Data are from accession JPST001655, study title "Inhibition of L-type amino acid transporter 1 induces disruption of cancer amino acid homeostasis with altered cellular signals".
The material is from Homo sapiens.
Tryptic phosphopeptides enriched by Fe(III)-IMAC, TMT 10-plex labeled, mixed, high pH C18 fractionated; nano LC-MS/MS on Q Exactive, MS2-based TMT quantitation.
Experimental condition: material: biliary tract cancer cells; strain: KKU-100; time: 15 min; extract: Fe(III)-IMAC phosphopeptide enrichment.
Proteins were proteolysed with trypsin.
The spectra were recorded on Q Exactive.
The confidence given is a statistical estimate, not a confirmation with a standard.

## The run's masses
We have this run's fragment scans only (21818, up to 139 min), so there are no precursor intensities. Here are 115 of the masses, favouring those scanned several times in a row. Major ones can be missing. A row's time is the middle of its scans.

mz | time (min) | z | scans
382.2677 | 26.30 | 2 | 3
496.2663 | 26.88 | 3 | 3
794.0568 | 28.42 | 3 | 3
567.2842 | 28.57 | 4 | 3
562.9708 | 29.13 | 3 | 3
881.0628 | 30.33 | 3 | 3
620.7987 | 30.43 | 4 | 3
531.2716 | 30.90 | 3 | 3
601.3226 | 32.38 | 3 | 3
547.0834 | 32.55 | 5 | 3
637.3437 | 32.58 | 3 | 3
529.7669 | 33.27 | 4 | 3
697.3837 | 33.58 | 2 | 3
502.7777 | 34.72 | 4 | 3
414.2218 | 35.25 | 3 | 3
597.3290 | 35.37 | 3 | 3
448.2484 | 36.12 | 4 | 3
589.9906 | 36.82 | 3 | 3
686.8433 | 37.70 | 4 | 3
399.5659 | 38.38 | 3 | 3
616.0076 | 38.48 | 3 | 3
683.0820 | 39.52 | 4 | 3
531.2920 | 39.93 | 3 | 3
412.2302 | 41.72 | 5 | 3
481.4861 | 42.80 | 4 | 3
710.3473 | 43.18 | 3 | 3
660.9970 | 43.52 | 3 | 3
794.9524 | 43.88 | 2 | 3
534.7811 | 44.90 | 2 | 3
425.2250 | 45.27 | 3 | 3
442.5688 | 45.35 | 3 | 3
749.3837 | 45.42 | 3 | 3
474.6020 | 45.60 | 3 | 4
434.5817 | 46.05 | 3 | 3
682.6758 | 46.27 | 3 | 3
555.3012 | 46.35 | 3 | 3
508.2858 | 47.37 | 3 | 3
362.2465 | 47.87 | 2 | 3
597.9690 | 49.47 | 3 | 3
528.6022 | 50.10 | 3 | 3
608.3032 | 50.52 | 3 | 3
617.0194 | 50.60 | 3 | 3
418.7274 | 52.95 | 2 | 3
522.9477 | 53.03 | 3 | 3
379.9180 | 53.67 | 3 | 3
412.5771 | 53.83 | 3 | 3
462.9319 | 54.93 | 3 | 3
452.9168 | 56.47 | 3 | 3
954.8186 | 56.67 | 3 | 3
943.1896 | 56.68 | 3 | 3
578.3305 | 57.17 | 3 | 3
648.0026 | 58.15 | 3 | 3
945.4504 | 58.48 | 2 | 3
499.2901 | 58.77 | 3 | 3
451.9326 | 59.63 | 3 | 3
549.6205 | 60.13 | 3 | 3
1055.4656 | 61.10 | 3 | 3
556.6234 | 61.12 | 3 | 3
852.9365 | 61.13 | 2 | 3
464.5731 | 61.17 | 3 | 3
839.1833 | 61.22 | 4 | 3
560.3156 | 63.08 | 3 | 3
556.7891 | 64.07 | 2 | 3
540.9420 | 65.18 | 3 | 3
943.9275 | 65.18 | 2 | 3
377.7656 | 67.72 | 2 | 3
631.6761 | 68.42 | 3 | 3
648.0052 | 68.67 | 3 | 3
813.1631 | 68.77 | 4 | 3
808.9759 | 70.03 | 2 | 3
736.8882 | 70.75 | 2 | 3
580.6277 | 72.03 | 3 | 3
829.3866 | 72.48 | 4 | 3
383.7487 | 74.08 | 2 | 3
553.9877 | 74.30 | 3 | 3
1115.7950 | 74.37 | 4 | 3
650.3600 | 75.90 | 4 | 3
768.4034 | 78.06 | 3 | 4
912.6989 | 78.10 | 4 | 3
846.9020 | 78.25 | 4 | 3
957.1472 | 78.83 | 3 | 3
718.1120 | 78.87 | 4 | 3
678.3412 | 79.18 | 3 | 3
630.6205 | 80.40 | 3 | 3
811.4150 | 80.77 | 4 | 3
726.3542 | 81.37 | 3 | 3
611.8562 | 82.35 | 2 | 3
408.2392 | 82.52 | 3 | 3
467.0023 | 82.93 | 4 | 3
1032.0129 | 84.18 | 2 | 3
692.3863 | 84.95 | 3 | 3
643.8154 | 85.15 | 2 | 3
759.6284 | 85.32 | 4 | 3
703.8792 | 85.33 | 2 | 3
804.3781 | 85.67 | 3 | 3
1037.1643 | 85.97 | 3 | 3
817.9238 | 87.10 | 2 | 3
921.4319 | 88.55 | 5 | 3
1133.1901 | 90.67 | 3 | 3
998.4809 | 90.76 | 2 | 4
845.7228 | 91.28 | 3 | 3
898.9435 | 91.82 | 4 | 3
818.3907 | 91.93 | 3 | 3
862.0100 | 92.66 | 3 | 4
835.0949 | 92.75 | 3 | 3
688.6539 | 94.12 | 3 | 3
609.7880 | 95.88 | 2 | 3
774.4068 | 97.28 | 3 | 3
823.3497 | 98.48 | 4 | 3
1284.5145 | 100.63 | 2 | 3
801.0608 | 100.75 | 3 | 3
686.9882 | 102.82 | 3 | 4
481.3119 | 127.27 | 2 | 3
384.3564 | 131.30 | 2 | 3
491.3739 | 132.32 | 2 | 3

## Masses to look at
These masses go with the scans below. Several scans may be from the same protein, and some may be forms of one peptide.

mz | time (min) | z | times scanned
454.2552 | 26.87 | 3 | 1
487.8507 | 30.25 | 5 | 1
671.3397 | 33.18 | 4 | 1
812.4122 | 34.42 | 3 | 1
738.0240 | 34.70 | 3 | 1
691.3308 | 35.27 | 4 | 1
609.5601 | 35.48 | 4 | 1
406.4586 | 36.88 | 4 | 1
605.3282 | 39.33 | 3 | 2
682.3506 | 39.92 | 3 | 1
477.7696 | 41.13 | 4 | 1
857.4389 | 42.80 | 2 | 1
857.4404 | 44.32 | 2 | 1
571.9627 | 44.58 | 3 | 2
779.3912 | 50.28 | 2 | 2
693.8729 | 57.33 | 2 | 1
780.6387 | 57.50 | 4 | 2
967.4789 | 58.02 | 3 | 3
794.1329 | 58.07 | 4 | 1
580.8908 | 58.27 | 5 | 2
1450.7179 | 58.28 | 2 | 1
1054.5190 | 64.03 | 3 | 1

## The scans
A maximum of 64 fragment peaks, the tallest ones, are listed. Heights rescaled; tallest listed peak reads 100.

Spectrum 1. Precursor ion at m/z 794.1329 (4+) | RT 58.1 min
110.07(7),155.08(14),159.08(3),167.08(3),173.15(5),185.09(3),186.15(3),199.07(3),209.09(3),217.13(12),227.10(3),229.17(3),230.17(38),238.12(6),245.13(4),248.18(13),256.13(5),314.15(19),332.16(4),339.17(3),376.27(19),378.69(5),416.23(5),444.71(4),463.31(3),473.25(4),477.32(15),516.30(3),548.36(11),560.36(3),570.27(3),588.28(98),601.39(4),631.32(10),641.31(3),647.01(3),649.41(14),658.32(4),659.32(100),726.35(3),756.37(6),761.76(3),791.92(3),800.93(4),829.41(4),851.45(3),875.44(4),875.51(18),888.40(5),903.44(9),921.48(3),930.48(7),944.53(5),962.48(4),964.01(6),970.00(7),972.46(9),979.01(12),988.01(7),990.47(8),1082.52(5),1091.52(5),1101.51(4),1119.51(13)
Fragment matches: [(659.32, "b5"), (588.28, "b4"), (230.17, "tag ion"), (376.27, "y1"), (314.15, "int. PFS-H2O"), (875.51, "y6"), (477.32, "y2"), (155.08, "int. PG"), (649.41, "y4"), (1119.51, "b9"), (217.13, "int. PF-CO"), (979.01, "y17-H3PO4++"), (548.36, "y3"), (631.32, "a5"), (903.44, "b7"), (972.46, "b8-H2O"), (990.47, "b8"), (930.48, "y16-H3PO4++"), (238.12, "int. PGT-H2O"), (756.37, "b6"), (1091.52, "a9"), (416.23, "b2"), (944.53, "y7-H3PO4"), (256.13, "int. PGT"), (800.93, "y13-H3PO4++"), (245.13, "int. PF"), (962.48, "a8"), (332.16, "int. PFS"), (875.44, "a7"), (1101.51, "b9-H2O"), (473.25, "b3"), (209.09, "int. EP-H2O"), (167.08, "int. PS-H2O"), (851.45, "y14-H3PO4++"), (570.27, "b4-H2O"), (227.10, "int. EP"), (185.09, "int. PS"), (159.08, "int. GT"), (641.31, "b5-H2O")]
Top hit: (+229.16)-GEGDAPFSEPGTTSTQRPSS(+79.97)PETATK(+229.16)
Conf.: 85%
Close rivals: (+229.16)-GEGDAPFSEPGTTSTQRPS(+79.97)SPETATK(+229.16) - 5%
The peaks do not settle the modification site.
From: Serine/arginine repetitive matrix protein 2 (SRRM2, Q9UQ35)

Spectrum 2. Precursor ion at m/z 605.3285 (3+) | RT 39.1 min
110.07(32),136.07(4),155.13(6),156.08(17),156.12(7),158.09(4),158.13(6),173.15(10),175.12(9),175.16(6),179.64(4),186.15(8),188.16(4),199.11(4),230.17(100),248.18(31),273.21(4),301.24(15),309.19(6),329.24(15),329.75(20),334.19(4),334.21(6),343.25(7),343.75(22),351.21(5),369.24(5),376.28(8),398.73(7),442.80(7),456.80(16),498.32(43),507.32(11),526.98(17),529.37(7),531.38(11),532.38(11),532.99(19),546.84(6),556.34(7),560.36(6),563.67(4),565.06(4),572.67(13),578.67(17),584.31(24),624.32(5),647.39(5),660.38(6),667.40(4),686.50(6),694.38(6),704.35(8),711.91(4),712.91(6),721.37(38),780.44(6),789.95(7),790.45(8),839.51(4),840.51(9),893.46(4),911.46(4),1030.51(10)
Fragment matches: [(230.17, "tag ion"), (498.32, "b5-H3PO4++"), (721.37, "y6"), (110.07, "imm(H)"), (343.75, "b2++"), (156.08, "y1"), (456.80, "b4++"), (329.24, "b1"), (301.24, "a1"), (572.67, "precursor-H3PO4+++"), (1030.51, "y9-H3PO4"), (704.35, "y6-NH3"), (694.38, "y10-H3PO4++"), (546.84, "b6-H3PO4++"), (686.50, "b2"), (351.21, "int. PPR"), (624.32, "y5")]
Top hit: (+229.16)-VK(+229.16)PET(+79.97)PPRQSH
Conf.: 99%
From: Serine/arginine repetitive matrix protein 2 (SRRM2, Q9UQ35)

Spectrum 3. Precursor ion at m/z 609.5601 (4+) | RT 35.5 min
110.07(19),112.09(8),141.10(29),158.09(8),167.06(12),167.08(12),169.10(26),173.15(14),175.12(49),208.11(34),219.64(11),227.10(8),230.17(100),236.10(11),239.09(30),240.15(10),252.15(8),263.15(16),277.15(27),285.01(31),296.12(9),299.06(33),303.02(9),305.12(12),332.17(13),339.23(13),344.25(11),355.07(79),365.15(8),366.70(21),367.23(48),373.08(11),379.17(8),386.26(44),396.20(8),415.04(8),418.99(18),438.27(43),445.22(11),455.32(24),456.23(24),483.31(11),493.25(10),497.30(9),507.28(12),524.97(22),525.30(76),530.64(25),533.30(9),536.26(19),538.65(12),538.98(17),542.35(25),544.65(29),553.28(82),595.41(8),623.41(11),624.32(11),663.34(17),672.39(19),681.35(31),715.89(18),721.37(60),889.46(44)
Fragment matches: [(230.17, "tag ion"), (553.28, "y5"), (525.30, "b3"), (721.37, "y7"), (175.12, "y1"), (367.23, "b1"), (889.46, "y9"), (438.27, "b2"), (681.35, "b5-H3PO4"), (141.10, "int. PA-CO"), (277.15, "y5++"), (169.10, "int. PA"), (542.35, "int. SPK(+229.16)"), (455.32, "int. PK(+229.16)"), (456.23, "y4"), (672.39, "y11++"), (110.07, "imm(H)"), (536.26, "y5-NH3"), (263.15, "b3++"), (339.23, "a1"), (507.28, "b3-H2O"), (219.64, "b2++"), (623.41, "int. PK(+229.16)PA"), (624.32, "y6"), (497.30, "a3"), (227.10, "int. PE"), (112.09, "imm(R-NH3)"), (158.09, "y1-NH3"), (379.17, "int. PGSH")]
Top hit: (+229.16)-HASSS(+79.97)PESPK(+229.16)PAPAPGSHR
Conf.: 65%
Close rivals: (+229.16)-HASS(+79.97)SPESPK(+229.16)PAPAPGSHR - 15%; (+229.16)-HASSSPES(+79.97)PK(+229.16)PAPAPGSHR - 15%
The peaks do not settle the modification site.
From: Serine/arginine repetitive matrix protein 2 (SRRM2, Q9UQ35)

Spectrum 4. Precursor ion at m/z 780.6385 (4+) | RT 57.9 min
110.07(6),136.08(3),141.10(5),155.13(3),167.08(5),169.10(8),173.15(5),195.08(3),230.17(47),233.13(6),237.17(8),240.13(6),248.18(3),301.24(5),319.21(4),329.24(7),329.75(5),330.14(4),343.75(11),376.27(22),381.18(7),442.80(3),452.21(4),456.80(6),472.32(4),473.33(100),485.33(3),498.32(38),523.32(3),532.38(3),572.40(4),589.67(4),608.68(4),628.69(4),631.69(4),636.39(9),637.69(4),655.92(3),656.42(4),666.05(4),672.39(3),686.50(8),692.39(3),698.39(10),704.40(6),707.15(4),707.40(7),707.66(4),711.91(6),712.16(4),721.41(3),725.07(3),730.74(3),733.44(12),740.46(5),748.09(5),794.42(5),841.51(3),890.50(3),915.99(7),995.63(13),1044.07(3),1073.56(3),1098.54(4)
Fragment matches: [(473.33, "y2"), (230.17, "tag ion"), (498.32, "b5-H3PO4++"), (376.27, "y1"), (995.63, "b5-H3PO4"), (733.44, "y4"), (343.75, "b2++"), (636.39, "y3"), (686.50, "b2"), (237.17, "y2++"), (329.24, "b1"), (456.80, "b4++"), (110.07, "imm(H)"), (301.24, "a1"), (136.08, "imm(Y)")]
Top hit: (+229.16)-VK(+229.16)PET(+79.97)PPRQS(+79.97)HSGSIS(+79.97)PYPK(+229.16)
Conf.: 25%
Close rivals: (+229.16)-VK(+229.16)PET(+79.97)PPRQSHS(+79.97)GSIS(+79.97)PYPK(+229.16) - 25%; (+229.16)-VK(+229.16)PET(+79.97)PPRQSHSGS(+79.97)IS(+79.97)PYPK(+229.16) - 20%; (+229.16)-VK(+229.16)PET(+79.97)PPRQS(+79.97)HS(+79.97)GSISPYPK(+229.16) - 5%; another sequence or form - 25%
The peaks do not settle the modification site.
From: Serine/arginine repetitive matrix protein 2 (SRRM2, Q9UQ35), if the peptide is right

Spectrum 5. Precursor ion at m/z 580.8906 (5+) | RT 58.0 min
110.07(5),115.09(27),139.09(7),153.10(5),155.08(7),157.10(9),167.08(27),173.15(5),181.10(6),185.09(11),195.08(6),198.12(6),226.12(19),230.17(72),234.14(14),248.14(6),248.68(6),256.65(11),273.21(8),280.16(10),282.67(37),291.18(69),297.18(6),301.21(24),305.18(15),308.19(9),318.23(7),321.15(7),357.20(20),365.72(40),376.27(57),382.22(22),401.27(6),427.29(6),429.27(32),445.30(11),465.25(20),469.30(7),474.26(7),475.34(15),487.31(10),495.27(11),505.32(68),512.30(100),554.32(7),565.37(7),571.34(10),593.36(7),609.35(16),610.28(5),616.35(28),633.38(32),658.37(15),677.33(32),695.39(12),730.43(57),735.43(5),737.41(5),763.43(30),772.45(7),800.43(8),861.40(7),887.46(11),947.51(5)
Fragment matches: [(512.30, "b3-H3PO4"), (230.17, "tag ion"), (505.32, "y2"), (730.43, "y4"), (376.27, "y1"), (365.72, "y4++"), (633.38, "y3"), (429.27, "b2"), (763.43, "b6-H3PO4"), (616.35, "y3-NH3"), (167.08, "int. PS-H2O"), (301.21, "b1"), (357.20, "y4-NH3++"), (226.12, "int. PQ"), (609.35, "b4-H3PO4"), (185.09, "int. PS"), (445.30, "int. SK(+229.16)"), (487.31, "y2-H2O"), (308.19, "y3-H2O++"), (157.10, "int. PS-CO"), (273.21, "a1"), (155.08, "int. PG"), (861.40, "b6"), (401.27, "a2"), (427.29, "int. SK(+229.16)-H2O"), (198.12, "int. PQ-CO"), (610.28, "b3"), (947.51, "b8-H3PO4")]
Top hit: (+229.16)-AQT(+79.97)PPGPSLSGSK(+229.16)S(+79.97)PC(+57.02)PQEK(+229.16)
Conf.: 55%
Close rivals: (+229.16)-AQT(+79.97)PPGPSLS(+79.97)GSK(+229.16)SPC(+57.02)PQEK(+229.16) - 25%; (+229.16)-AQT(+79.97)PPGPSLSGS(+79.97)K(+229.16)SPC(+57.02)PQEK(+229.16) - 15%
The peaks do not settle the modification site.
From: Serine/arginine repetitive matrix protein 2 (SRRM2, Q9UQ35)

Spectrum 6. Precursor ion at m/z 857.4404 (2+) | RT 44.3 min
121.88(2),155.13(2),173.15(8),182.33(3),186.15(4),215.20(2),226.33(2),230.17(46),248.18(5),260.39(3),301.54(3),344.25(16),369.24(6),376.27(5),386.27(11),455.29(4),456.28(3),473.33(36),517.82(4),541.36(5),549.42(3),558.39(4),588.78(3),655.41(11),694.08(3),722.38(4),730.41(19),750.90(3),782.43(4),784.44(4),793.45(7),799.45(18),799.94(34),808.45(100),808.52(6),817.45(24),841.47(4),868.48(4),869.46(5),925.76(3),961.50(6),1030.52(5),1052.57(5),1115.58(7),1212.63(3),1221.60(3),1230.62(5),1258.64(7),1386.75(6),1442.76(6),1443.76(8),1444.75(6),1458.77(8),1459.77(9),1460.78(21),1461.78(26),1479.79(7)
Fragment matches: [(808.45, "precursor-H3PO4++"), (230.17, "tag ion"), (473.33, "y2"), (817.45, "y5"), (730.41, "y4"), (799.45, "y5-H2O"), (655.41, "b4-H3PO4"), (386.27, "b1"), (961.50, "y7"), (1230.62, "y10-H3PO4"), (376.27, "y1"), (1030.52, "y8-H3PO4"), (558.39, "a3"), (455.29, "b2-H2O"), (456.28, "b2-NH3")]
Top hit: (+229.16)-RSLS(+79.97)GSSPC(+57.02)PK(+229.16)
Conf.: 80%
Close rivals: (+229.16)-RSLSGS(+79.97)SPC(+57.02)PK(+229.16) - 10%; (+229.16)-RS(+79.97)LSGSSPC(+57.02)PK(+229.16) - 5%
The peaks do not settle the modification site.
From: Serine/arginine repetitive matrix protein 2 (SRRM2, Q9UQ35)

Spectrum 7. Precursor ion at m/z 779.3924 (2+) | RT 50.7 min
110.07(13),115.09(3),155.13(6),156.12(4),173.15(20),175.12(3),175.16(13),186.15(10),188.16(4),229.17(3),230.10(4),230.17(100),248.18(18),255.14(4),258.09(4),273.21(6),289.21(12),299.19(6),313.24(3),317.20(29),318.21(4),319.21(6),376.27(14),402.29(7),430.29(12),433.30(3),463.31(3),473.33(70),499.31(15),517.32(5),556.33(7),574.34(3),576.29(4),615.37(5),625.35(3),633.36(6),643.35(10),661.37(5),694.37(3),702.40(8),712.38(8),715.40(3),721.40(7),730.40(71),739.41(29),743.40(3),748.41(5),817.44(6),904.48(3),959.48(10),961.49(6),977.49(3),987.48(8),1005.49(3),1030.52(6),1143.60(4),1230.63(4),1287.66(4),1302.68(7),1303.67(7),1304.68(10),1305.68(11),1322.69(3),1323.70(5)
Fragment matches: [(230.17, "tag ion"), (730.40, "y4"), (473.33, "y2"), (317.20, "b1"), (499.31, "b3-H3PO4"), (376.27, "y1"), (289.21, "a1"), (430.29, "b2"), (643.35, "b5-H3PO4"), (987.48, "b8-H3PO4"), (402.29, "a2"), (556.33, "b4-H3PO4"), (961.49, "y7"), (633.36, "y3"), (817.44, "y5"), (1030.52, "y8-H3PO4"), (258.09, "int. PC(+57.02)"), (1143.60, "y9-H3PO4"), (230.10, "int. PC(+57.02)-CO"), (904.48, "y6")]
Top hit: (+229.16)-SLS(+79.97)GSSPC(+57.02)PK(+229.16)
Conf.: 50%
Close rivals: (+229.16)-SLSGSS(+79.97)PC(+57.02)PK(+229.16) - 30%; (+229.16)-SLSGS(+79.97)SPC(+57.02)PK(+229.16) - 15%
The peaks do not settle the modification site.
From: Serine/arginine repetitive matrix protein 2 (SRRM2, Q9UQ35)

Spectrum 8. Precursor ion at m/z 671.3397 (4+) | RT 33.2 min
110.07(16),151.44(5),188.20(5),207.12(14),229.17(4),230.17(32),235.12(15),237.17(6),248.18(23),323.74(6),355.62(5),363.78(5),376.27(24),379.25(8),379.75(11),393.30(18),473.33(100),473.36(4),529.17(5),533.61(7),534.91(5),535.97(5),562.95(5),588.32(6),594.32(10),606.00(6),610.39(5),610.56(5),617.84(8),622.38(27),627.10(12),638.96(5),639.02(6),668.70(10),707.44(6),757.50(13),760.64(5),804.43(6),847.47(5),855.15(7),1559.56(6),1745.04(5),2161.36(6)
Fragment matches: [(473.33, "y2"), (230.17, "tag ion"), (376.27, "y1"), (110.07, "imm(H)"), (757.50, "b3-H3PO4"), (379.25, "b3-H3PO4++"), (237.17, "y2++"), (707.44, "y4"), (610.39, "y3")]
Top hit: (+229.16)-SK(+229.16)T(+79.97)PSRQSHSSSS(+79.97)PHPK(+229.16)
Conf.: 20%
Close rivals: (+229.16)-SK(+229.16)T(+79.97)PSRQSHS(+79.97)SSSPHPK(+229.16) - 10%; (+229.16)-SK(+229.16)T(+79.97)PSRQS(+79.97)HSSSSPHPK(+229.16) - 10%; (+229.16)-SK(+229.16)T(+79.97)PS(+79.97)RQSHSSSSPHPK(+229.16) - 5%; another sequence or form - 55%
The peaks do not settle the modification site.
From: Serine/arginine repetitive matrix protein 2 (SRRM2, Q9UQ35), if the peptide is right

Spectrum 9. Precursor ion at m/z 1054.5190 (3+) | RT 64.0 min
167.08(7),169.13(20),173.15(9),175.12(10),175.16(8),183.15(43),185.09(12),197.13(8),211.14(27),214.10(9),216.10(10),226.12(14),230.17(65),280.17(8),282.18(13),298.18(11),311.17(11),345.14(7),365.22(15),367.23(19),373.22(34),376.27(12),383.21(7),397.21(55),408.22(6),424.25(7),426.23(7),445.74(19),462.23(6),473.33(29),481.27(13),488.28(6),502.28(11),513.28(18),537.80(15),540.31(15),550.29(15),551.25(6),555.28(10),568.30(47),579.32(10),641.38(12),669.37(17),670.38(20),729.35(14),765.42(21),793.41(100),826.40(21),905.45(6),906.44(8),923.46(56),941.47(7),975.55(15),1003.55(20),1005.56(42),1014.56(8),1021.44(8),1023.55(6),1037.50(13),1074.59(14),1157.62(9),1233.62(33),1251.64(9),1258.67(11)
Fragment matches: [(793.41, "b6"), (230.17, "tag ion"), (923.46, "y9-H3PO4"), (397.21, "b6++"), (568.30, "b4"), (183.15, "int. PL-CO"), (373.22, "y3"), (1233.62, "y12-H3PO4"), (211.14, "int. PL"), (826.40, "y8-H3PO4"), (765.42, "a6"), (1003.55, "b8"), (169.13, "int. PV-CO"), (445.74, "b7++"), (367.23, "b1"), (513.28, "y5-H3PO4"), (540.31, "a4"), (537.80, "b9++"), (975.55, "a8"), (550.29, "b4-H2O"), (1074.59, "b9"), (729.35, "y7-H3PO4"), (226.12, "int. PQ"), (282.18, "int. PLA"), (481.27, "b3"), (1037.50, "y10-H3PO4"), (185.09, "int. SP"), (1258.67, "b11-H2O"), (298.18, "int. PLS"), (502.28, "b8++"), (311.17, "int. PVN"), (175.12, "y1"), (216.10, "int. SQ"), (579.32, "b10-H2O++"), (555.28, "int. PLSQE"), (1157.62, "b10-H2O"), (197.13, "int. PV"), (280.17, "int. PLS-H2O"), (1021.44, "y9"), (167.08, "int. SP-H2O"), (426.23, "int. PLSQ"), (345.14, "int. SQE"), (424.25, "b2"), (462.23, "y9-H3PO4++"), (408.22, "int. PVNP")]
Top hit: (+229.16)-HGGSPQPLATTPLSQEPVNPPSEAS(+79.97)PTR
Conf.: 98%
From: Serine/arginine repetitive matrix protein 2 (SRRM2, Q9UQ35)

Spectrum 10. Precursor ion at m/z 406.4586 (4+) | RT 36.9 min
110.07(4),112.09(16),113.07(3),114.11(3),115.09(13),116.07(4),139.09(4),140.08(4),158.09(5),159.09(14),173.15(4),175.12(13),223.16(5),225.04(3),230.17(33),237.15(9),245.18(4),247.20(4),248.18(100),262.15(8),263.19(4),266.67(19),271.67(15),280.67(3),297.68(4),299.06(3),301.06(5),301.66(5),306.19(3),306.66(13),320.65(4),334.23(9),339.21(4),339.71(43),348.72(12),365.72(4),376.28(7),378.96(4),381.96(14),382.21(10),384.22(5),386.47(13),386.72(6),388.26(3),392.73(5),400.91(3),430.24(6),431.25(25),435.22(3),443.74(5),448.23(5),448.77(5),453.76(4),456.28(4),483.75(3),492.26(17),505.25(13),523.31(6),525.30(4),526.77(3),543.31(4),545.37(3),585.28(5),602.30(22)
Fragment matches: [(230.17, "tag ion"), (602.30, "y5"), (492.26, "y8++"), (112.09, "imm(R-NH3)"), (271.67, "b3-H3PO4++"), (159.09, "imm(W)"), (381.96, "precursor-H3PO4++++"), (175.12, "y1"), (505.25, "y4"), (382.21, "precursor-H3PO4++++ isotope"), (237.15, "b2++"), (262.15, "y2"), (301.66, "y5++"), (384.22, "b5-H3PO4++"), (443.74, "y7++"), (158.09, "y1-NH3"), (585.28, "y5-NH3"), (448.23, "y3"), (320.65, "b3++"), (456.28, "b2-NH3"), (526.77, "y9-H3PO4++"), (483.75, "y8-NH3++"), (435.22, "y7-NH3++")]
Top hit: (+229.16)-SRS(+79.97)PQRPGWSR
Conf.: 99%
From: Serine/arginine repetitive matrix protein 2 (SRRM2, Q9UQ35)

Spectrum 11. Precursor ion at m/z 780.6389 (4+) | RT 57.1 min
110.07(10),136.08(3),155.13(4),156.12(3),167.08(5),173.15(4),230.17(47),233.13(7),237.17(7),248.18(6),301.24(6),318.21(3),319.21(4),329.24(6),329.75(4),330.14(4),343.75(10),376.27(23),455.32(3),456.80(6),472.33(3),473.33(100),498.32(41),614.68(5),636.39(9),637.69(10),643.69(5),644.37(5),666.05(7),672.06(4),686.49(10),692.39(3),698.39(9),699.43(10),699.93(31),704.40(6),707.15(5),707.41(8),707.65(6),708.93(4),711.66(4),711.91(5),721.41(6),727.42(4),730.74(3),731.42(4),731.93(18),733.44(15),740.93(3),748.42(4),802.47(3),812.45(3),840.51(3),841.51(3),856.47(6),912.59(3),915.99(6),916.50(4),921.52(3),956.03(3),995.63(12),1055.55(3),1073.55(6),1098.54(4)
Fragment matches: no assignments
Top hit: unknown

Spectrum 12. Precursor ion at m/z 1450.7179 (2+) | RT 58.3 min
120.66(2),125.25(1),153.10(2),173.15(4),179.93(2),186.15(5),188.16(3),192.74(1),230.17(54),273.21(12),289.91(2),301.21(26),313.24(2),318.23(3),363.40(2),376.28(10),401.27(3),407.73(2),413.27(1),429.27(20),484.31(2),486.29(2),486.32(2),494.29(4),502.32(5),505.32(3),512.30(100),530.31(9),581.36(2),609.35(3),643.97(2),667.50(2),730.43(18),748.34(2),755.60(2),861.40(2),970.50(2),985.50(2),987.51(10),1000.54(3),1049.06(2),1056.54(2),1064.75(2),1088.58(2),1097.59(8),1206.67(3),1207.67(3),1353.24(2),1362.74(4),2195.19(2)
Fragment matches: [(512.30, "b3-H3PO4"), (230.17, "tag ion"), (301.21, "b1"), (429.27, "b2"), (730.43, "y4"), (273.21, "a1"), (376.28, "y1"), (987.51, "y6"), (502.32, "int. GSK(+229.16)"), (401.27, "a2"), (609.35, "b4-H3PO4"), (505.32, "y2"), (484.31, "int. GSK(+229.16)-H2O"), (1056.54, "y7-H3PO4")]
Top hit: (+229.16)-AQT(+79.97)PPGPSLSGSK(+229.16)S(+79.97)PC(+57.02)PQEK(+229.16)
Conf.: 60%
Close rivals: (+229.16)-AQTPPGPS(+79.97)LSGSK(+229.16)S(+79.97)PC(+57.02)PQEK(+229.16) - 10%; (+229.16)-AQTPPGPSLSGS(+79.97)K(+229.16)S(+79.97)PC(+57.02)PQEK(+229.16) - 10%; (+229.16)-AQTPPGPSLS(+79.97)GSK(+229.16)S(+79.97)PC(+57.02)PQEK(+229.16) - 10%
The peaks do not settle the modification site.
From: Serine/arginine repetitive matrix protein 2 (SRRM2, Q9UQ35)

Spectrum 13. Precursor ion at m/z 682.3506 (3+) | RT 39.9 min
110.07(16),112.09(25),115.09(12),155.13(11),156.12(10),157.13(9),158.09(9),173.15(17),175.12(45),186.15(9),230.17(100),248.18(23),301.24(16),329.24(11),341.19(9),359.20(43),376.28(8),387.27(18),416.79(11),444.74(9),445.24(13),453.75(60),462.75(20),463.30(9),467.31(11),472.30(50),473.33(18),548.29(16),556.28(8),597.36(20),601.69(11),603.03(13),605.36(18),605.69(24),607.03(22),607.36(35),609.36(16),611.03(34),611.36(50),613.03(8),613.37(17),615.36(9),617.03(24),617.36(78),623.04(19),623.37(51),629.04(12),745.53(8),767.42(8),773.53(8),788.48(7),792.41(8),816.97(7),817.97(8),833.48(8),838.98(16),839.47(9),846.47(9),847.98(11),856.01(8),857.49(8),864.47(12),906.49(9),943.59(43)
Fragment matches: [(230.17, "tag ion"), (453.75, "y8-H3PO4++"), (472.30, "b5-H3PO4++"), (175.12, "y1"), (359.20, "y3"), (943.59, "b5-H3PO4"), (112.09, "imm(R-NH3)"), (387.27, "b3++"), (301.24, "a1"), (329.24, "b1"), (341.19, "y3-H2O"), (906.49, "y8-H3PO4"), (158.09, "y1-NH3"), (556.28, "y5-H3PO4"), (773.53, "b3"), (745.53, "a3")]
Top hit: (+229.16)-VK(+229.16)SST(+79.97)PPRQS(+79.97)PSR
Conf.: 90%
Close rivals: (+229.16)-VK(+229.16)SS(+79.97)TPPRQS(+79.97)PSR - 5%
The peaks do not settle the modification site.
From: Serine/arginine repetitive matrix protein 2 (SRRM2, Q9UQ35)

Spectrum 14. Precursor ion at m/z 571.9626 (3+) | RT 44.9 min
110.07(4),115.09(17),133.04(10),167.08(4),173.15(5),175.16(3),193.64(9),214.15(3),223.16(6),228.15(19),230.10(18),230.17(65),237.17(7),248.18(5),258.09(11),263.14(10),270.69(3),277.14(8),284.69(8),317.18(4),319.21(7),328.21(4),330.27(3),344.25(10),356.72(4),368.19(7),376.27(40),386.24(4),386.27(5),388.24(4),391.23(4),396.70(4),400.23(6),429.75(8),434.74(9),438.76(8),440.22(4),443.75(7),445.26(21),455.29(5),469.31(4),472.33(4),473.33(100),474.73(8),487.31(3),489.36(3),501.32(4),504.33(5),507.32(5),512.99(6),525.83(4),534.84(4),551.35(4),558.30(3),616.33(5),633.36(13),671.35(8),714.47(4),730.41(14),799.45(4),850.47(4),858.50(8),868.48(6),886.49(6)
Fragment matches: [(473.33, "y2"), (230.17, "tag ion"), (376.27, "y1"), (228.15, "b2-H3PO4++"), (230.10, "int. PC(+57.02)-CO"), (730.41, "y4"), (633.36, "y3"), (258.09, "int. PC(+57.02)"), (133.04, "imm(C(cam))"), (193.64, "b1++"), (277.14, "b2++"), (284.69, "b3-H3PO4++"), (443.75, "b7-H3PO4++"), (237.17, "y2++"), (368.19, "b4-H2O++"), (400.23, "b6-H3PO4++"), (886.49, "b7-H3PO4"), (455.29, "b2-H3PO4"), (616.33, "y3-NH3"), (386.27, "b1"), (356.72, "b5-H3PO4++"), (317.18, "y3++"), (799.45, "b6-H3PO4"), (328.21, "b4-H3PO4++"), (440.22, "b6-H2O++"), (396.70, "b5-H2O++")]
Top hit: (+229.16)-RS(+79.97)LSGSSPC(+57.02)PK(+229.16)
Conf.: 99%
From: Serine/arginine repetitive matrix protein 2 (SRRM2, Q9UQ35)

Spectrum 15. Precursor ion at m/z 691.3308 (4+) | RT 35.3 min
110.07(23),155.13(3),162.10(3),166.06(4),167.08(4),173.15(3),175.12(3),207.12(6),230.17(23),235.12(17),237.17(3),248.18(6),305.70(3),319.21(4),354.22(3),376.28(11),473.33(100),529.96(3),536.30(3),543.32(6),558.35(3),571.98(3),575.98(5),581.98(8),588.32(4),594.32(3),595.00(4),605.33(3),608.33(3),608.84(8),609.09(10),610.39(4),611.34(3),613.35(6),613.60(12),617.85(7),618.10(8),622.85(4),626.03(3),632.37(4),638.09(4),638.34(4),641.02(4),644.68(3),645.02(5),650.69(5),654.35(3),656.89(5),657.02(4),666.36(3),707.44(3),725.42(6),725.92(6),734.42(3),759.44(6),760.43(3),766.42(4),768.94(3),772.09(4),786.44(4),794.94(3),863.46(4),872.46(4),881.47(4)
Fragment matches: [(473.33, "y2"), (230.17, "tag ion"), (110.07, "imm(H)"), (376.28, "y1"), (725.92, "b9-H3PO4++ isotope"), (725.42, "b9-H3PO4++"), (656.89, "b8-H3PO4++"), (610.39, "y3"), (558.35, "b6++"), (305.70, "y3++"), (237.17, "y2++"), (354.22, "y4++"), (707.44, "y4"), (768.94, "b10-H3PO4++")]
Top hit: (+229.16)-SK(+229.16)TPSRQS(+79.97)HSS(+79.97)SS(+79.97)PHPK(+229.16)
Conf.: 20%
Close rivals: (+229.16)-SK(+229.16)TPSRQS(+79.97)HSSS(+79.97)S(+79.97)PHPK(+229.16) - 20%; (+229.16)-SK(+229.16)TPSRQS(+79.97)HSS(+79.97)S(+79.97)SPHPK(+229.16) - 5%; another sequence or form - 55%
The peaks do not settle the modification site.
From: Serine/arginine repetitive matrix protein 2 (SRRM2, Q9UQ35), if the peptide is right

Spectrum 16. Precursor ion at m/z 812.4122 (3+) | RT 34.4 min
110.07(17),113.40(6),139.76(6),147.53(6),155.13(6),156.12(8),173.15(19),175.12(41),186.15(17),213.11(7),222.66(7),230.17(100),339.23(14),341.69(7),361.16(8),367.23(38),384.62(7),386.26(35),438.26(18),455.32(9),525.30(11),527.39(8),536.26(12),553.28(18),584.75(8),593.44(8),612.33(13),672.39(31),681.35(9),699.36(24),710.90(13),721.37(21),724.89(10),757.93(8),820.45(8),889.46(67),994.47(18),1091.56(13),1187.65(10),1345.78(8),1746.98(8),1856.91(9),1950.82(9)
Fragment matches: [(230.17, "tag ion"), (889.46, "y9"), (175.12, "y1"), (367.23, "b1"), (672.39, "y11++"), (699.36, "b5"), (721.37, "y7"), (438.26, "b2"), (994.47, "b8-H3PO4"), (553.28, "y5"), (110.07, "imm(H)"), (339.23, "a1"), (612.33, "b4"), (536.26, "y5-NH3"), (525.30, "b3"), (724.89, "b10-H3PO4++"), (681.35, "b5-H2O"), (455.32, "int. PK(+229.16)")]
Top hit: (+229.16)-HASSSPES(+79.97)PK(+229.16)PAPAPGSHR
Conf.: 98%
From: Serine/arginine repetitive matrix protein 2 (SRRM2, Q9UQ35)

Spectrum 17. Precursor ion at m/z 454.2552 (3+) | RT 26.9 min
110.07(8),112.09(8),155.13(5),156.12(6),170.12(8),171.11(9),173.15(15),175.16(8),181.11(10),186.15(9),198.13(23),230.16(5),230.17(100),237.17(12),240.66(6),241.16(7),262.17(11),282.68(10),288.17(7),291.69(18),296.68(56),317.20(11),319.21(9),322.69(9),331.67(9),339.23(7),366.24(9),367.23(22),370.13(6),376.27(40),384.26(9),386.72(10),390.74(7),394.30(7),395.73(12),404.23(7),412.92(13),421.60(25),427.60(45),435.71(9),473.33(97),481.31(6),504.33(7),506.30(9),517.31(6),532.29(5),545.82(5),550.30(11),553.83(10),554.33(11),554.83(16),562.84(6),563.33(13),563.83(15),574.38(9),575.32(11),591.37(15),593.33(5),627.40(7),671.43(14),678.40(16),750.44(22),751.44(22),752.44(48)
Fragment matches: [(230.17, "tag ion"), (473.33, "y2"), (296.68, "b3-H3PO4++"), (376.27, "y1"), (421.60, "precursor-H3PO4+++"), (367.23, "b1"), (671.43, "y4"), (237.17, "y2++"), (395.73, "b5-H3PO4++"), (262.17, "b2++"), (506.30, "b2-NH3"), (574.38, "y3"), (435.71, "b5-H2O++"), (112.09, "imm(R-NH3)"), (110.07, "imm(H)"), (339.23, "a1")]
Top hit: (+229.16)-HRS(+79.97)PTPK(+229.16)
Conf.: 99%
From: Serine/arginine repetitive matrix protein 2 (SRRM2, Q9UQ35)

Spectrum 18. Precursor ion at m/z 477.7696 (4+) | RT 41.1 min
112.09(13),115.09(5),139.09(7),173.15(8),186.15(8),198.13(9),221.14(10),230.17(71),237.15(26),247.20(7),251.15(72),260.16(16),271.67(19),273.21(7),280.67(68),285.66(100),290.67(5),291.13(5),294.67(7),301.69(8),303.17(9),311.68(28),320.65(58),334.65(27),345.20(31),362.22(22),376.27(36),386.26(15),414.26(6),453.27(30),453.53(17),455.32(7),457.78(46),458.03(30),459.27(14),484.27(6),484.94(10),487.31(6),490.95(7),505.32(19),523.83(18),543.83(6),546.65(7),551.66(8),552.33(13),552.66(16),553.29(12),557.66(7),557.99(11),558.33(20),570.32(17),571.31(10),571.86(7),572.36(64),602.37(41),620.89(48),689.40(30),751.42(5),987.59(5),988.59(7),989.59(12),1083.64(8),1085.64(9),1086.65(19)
Fragment matches: [(285.66, "b3-H3PO4++"), (251.15, "b2++"), (230.17, "tag ion"), (572.36, "y6++"), (620.89, "y7++"), (602.37, "y3"), (376.27, "y1"), (345.20, "b1"), (453.27, "precursor-H3PO4++++"), (689.40, "y4"), (334.65, "b3++"), (505.32, "y2"), (523.83, "y5++"), (453.53, "precursor-H3PO4++++ isotope"), (570.32, "b3-H3PO4"), (112.09, "imm(R-NH3)"), (301.69, "y3++"), (455.32, "int. PK(+229.16)"), (484.27, "b2-NH3"), (487.31, "y2-H2O"), (414.26, "y7+++")]
Top hit: (+229.16)-DRS(+79.97)PPK(+229.16)SPEK(+229.16)
Conf.: 99%
From: Serine/arginine repetitive matrix protein 2 (SRRM2, Q9UQ35)

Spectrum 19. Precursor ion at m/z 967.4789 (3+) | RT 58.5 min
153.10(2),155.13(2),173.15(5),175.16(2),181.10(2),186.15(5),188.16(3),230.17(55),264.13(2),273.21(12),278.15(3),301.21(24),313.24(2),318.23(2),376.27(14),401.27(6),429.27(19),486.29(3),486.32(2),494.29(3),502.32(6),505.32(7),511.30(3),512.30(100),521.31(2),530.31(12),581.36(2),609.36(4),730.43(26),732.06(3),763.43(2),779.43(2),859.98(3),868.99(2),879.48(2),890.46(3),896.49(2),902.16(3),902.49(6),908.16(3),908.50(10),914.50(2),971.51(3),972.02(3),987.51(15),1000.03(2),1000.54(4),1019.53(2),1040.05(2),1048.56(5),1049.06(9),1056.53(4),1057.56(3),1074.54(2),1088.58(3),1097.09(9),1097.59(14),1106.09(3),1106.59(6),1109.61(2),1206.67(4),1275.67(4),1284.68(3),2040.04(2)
Fragment matches: [(512.30, "b3-H3PO4"), (230.17, "tag ion"), (730.43, "y4"), (301.21, "b1"), (429.27, "b2"), (987.51, "y6"), (376.27, "y1"), (1097.59, "y17-H3PO4++ isotope"), (273.21, "a1"), (1097.09, "y17-H3PO4++"), (1049.06, "y16-H3PO4++ isotope"), (505.32, "y2"), (401.27, "a2"), (1048.56, "y16-H3PO4++"), (1056.53, "y7-H2O"), (609.36, "b4-H3PO4"), (1000.54, "y15-H3PO4++ isotope"), (890.46, "y5"), (1000.03, "y15-H3PO4++"), (779.43, "y10-H3PO4++"), (763.43, "b6-H3PO4"), (1074.54, "y7"), (879.48, "y12-H3PO4++"), (2040.04, "y14")]
Top hit: (+229.16)-AQT(+79.97)PPGPSLSGS(+79.97)K(+229.16)SPC(+57.02)PQEK(+229.16)
Conf.: 55%
Close rivals: (+229.16)-AQT(+79.97)PPGPSLSGSK(+229.16)S(+79.97)PC(+57.02)PQEK(+229.16) - 35%; (+229.16)-AQT(+79.97)PPGPSLS(+79.97)GSK(+229.16)SPC(+57.02)PQEK(+229.16) - 5%
The peaks do not settle the modification site.
From: Serine/arginine repetitive matrix protein 2 (SRRM2, Q9UQ35)

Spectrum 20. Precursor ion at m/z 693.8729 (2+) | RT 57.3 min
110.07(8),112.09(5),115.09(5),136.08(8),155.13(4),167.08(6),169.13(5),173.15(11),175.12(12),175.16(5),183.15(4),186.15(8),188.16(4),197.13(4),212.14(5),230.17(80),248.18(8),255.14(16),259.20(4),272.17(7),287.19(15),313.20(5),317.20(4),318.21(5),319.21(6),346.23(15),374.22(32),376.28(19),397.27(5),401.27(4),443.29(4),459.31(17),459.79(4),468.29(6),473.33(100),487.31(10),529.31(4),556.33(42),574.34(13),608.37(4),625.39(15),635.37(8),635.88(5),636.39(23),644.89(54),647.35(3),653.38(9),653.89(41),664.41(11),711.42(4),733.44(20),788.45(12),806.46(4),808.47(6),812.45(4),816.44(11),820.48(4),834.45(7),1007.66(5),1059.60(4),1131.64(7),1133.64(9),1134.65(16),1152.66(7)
Fragment matches: [(473.33, "y2"), (230.17, "tag ion"), (644.89, "precursor-H3PO4++"), (556.33, "b4-H3PO4"), (374.22, "b2"), (636.39, "y3"), (733.44, "y4"), (376.28, "y1"), (459.31, "a3"), (287.19, "b1"), (346.23, "a2"), (816.44, "b6-H3PO4"), (487.31, "b3"), (653.38, "b5-H3PO4"), (136.08, "imm(Y)"), (259.20, "a1")]
Top hit: (+229.16)-GSIS(+79.97)PYPK(+229.16)
Conf.: 99%
From: Serine/arginine repetitive matrix protein 2 (SRRM2, Q9UQ35)

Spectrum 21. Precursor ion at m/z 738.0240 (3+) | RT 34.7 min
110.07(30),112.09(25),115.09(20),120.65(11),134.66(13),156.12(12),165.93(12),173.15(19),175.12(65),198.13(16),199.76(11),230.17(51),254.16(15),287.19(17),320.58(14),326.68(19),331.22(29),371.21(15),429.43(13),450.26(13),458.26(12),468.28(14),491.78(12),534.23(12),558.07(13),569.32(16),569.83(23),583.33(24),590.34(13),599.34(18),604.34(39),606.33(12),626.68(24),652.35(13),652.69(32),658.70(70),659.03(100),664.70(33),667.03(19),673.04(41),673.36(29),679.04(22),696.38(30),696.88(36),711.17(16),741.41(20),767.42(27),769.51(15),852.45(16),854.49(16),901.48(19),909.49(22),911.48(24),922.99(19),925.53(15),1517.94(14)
Fragment matches: [(175.12, "y1"), (230.17, "tag ion"), (604.34, "b10-H2O++"), (696.88, "b12-H3PO4++ isotope"), (696.38, "b12-H3PO4++"), (110.07, "imm(H)"), (331.22, "b1"), (112.09, "imm(R-NH3)"), (569.83, "b9++"), (741.41, "b5"), (326.68, "b4-H2O++"), (569.32, "b3"), (854.49, "b6"), (925.53, "b7"), (371.21, "b5++"), (468.28, "b2"), (450.26, "b2-H2O"), (652.35, "b4-H2O"), (491.78, "b8++")]
Top hit: (+229.16)-THTTALAGRSPS(+79.97)PAS(+79.97)GRR
Conf.: 40%
Close rivals: (+229.16)-THTTALAGRS(+79.97)PSPAS(+79.97)GRR - 35%; (+229.16)-THTTALAGRS(+79.97)PS(+79.97)PASGRR - 25%
The peaks do not settle the modification site.
From: Serine/arginine repetitive matrix protein 2 (SRRM2, Q9UQ35)

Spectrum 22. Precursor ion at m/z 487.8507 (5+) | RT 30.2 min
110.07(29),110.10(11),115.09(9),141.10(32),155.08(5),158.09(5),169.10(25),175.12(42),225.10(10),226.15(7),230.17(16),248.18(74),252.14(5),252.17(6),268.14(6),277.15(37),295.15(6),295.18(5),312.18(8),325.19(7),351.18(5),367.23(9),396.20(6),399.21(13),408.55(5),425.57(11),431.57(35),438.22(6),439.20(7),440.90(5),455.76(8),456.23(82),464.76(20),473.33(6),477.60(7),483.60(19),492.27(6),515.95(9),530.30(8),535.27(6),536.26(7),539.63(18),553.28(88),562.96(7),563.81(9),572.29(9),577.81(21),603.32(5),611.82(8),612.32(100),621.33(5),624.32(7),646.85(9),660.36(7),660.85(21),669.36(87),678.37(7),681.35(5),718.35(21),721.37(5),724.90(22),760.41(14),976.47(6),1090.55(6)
Fragment matches: [(612.32, "b4"), (553.28, "y5"), (456.23, "y4"), (175.12, "y1"), (277.15, "y5++"), (141.10, "int. PA-CO"), (110.07, "imm(H)"), (169.10, "int. PA"), (724.90, "b10-H3PO4++"), (230.17, "tag ion"), (399.21, "y3"), (225.10, "int. SH"), (572.29, "b12+++"), (367.23, "b1"), (312.18, "y2"), (439.20, "y4-NH3"), (624.32, "y6"), (536.26, "y5-NH3"), (295.15, "y2-NH3"), (438.22, "y4-H2O"), (535.27, "y5-H2O"), (268.14, "y5-H2O++"), (721.37, "y7"), (155.08, "int. PG"), (681.35, "b5-H3PO4"), (158.09, "y1-NH3")]
Top hit: (+229.16)-HASSS(+79.97)PESPK(+229.16)PAPAPGSHR
Conf.: 45%
Close rivals: (+229.16)-HASSSPES(+79.97)PK(+229.16)PAPAPGSHR - 45%; (+229.16)-HAS(+79.97)SSPESPK(+229.16)PAPAPGSHR - 5%; (+229.16)-HASS(+79.97)SPESPK(+229.16)PAPAPGSHR - 5%
The peaks do not settle the modification site.
From: Serine/arginine repetitive matrix protein 2 (SRRM2, Q9UQ35)

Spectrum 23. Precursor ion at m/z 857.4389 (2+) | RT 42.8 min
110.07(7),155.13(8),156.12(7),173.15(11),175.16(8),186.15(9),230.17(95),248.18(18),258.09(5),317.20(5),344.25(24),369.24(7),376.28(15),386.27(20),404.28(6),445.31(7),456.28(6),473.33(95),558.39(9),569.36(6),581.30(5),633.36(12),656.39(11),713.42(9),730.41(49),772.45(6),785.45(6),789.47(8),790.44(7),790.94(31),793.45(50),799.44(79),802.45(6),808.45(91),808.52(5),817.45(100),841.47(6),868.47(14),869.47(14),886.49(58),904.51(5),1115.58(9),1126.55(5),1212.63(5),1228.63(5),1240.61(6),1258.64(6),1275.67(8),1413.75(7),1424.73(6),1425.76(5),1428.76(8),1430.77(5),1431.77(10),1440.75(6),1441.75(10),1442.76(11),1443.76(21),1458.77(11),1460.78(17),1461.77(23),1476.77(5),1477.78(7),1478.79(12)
The same neutral mass as scan 14, in a different charge state, but 2 min earlier. A modification may sit on another residue here, which would move the fragments between the two sites. Recurring here: scan 14's b1, y1, y2, y3 and y4.
Fragment matches: [(473.33, "y2"), (230.17, "tag ion"), (808.45, "precursor-H3PO4++"), (886.49, "b7-H3PO4"), (730.41, "y4"), (386.27, "b1"), (376.28, "y1"), (633.36, "y3"), (656.39, "b4-NH3"), (558.39, "a3"), (713.42, "b5-NH3"), (445.31, "a2"), (456.28, "b2-NH3"), (569.36, "b3-NH3"), (258.09, "int. PC(+57.02)")]
Top hit: (+229.16)-RSLSGSS(+79.97)PC(+57.02)PK(+229.16)
Conf.: 55%
Close rivals: (+229.16)-RSLSGS(+79.97)SPC(+57.02)PK(+229.16) - 45%
The peaks do not settle the modification site.
From: Serine/arginine repetitive matrix protein 2 (SRRM2, Q9UQ35)

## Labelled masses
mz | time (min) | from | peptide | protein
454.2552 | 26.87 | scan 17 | (+229.16)-HRS(+79.97)PTPK(+229.16) | SRRM2
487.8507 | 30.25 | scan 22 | (+229.16)-HASSS(+79.97)PESPK(+229.16)PAPAPGSHR (site uncertain) | SRRM2
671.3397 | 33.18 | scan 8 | (+229.16)-SK(+229.16)T(+79.97)PSRQSHSSSS(+79.97)PHPK(+229.16) (only a guess) | SRRM2, if the peptide is right
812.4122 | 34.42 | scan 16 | (+229.16)-HASSSPES(+79.97)PK(+229.16)PAPAPGSHR | SRRM2
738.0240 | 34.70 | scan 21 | (+229.16)-THTTALAGRSPS(+79.97)PAS(+79.97)GRR (site uncertain) | SRRM2
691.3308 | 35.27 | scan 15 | (+229.16)-SK(+229.16)TPSRQS(+79.97)HSS(+79.97)SS(+79.97)PHPK(+229.16) (only a guess) | SRRM2, if the peptide is right
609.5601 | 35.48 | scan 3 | (+229.16)-HASSS(+79.97)PESPK(+229.16)PAPAPGSHR (site uncertain) | SRRM2
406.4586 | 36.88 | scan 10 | (+229.16)-SRS(+79.97)PQRPGWSR | SRRM2
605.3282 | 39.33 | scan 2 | (+229.16)-VK(+229.16)PET(+79.97)PPRQSH | SRRM2
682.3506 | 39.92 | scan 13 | (+229.16)-VK(+229.16)SST(+79.97)PPRQS(+79.97)PSR (site uncertain) | SRRM2
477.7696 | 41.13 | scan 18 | (+229.16)-DRS(+79.97)PPK(+229.16)SPEK(+229.16) | SRRM2
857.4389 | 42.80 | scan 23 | (+229.16)-RSLSGSS(+79.97)PC(+57.02)PK(+229.16) (site uncertain) | SRRM2
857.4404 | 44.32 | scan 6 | (+229.16)-RSLS(+79.97)GSSPC(+57.02)PK(+229.16) (site uncertain) | SRRM2
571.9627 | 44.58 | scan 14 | (+229.16)-RS(+79.97)LSGSSPC(+57.02)PK(+229.16) | SRRM2
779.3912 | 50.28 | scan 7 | (+229.16)-SLS(+79.97)GSSPC(+57.02)PK(+229.16) (site uncertain) | SRRM2
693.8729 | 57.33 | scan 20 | (+229.16)-GSIS(+79.97)PYPK(+229.16) | SRRM2
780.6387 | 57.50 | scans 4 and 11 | (+229.16)-VK(+229.16)PET(+79.97)PPRQS(+79.97)HSGSIS(+79.97)PYPK(+229.16) (only a guess) | SRRM2, if the peptide is right
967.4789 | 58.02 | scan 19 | (+229.16)-AQT(+79.97)PPGPSLSGS(+79.97)K(+229.16)SPC(+57.02)PQEK(+229.16) (site uncertain) | SRRM2
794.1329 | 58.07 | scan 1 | (+229.16)-GEGDAPFSEPGTTSTQRPSS(+79.97)PETATK(+229.16) (site uncertain) | SRRM2
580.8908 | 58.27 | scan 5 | (+229.16)-AQT(+79.97)PPGPSLSGSK(+229.16)S(+79.97)PC(+57.02)PQEK(+229.16) (site uncertain) | SRRM2
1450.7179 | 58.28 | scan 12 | (+229.16)-AQT(+79.97)PPGPSLSGSK(+229.16)S(+79.97)PC(+57.02)PQEK(+229.16) (site uncertain) | SRRM2
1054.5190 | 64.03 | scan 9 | (+229.16)-HGGSPQPLATTPLSQEPVNPPSEAS(+79.97)PTR | SRRM2

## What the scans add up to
- Scans 1, 2, 3, 5, 6, 7, 9, 10, 12, 13, 14, 16, 17, 18, 19, 20, 21, 22 and 23: 13 peptides of Serine/arginine repetitive matrix protein 2 (SRRM2, Q9UQ35). These scans cover residues 229-235, 286-329, 374-411, 433-451, 534-544, 777-787, 899-911, 979-989, 991-998 and 1001-1020 of its 2752 residues. Scans 4, 8 and 15 may belong here too.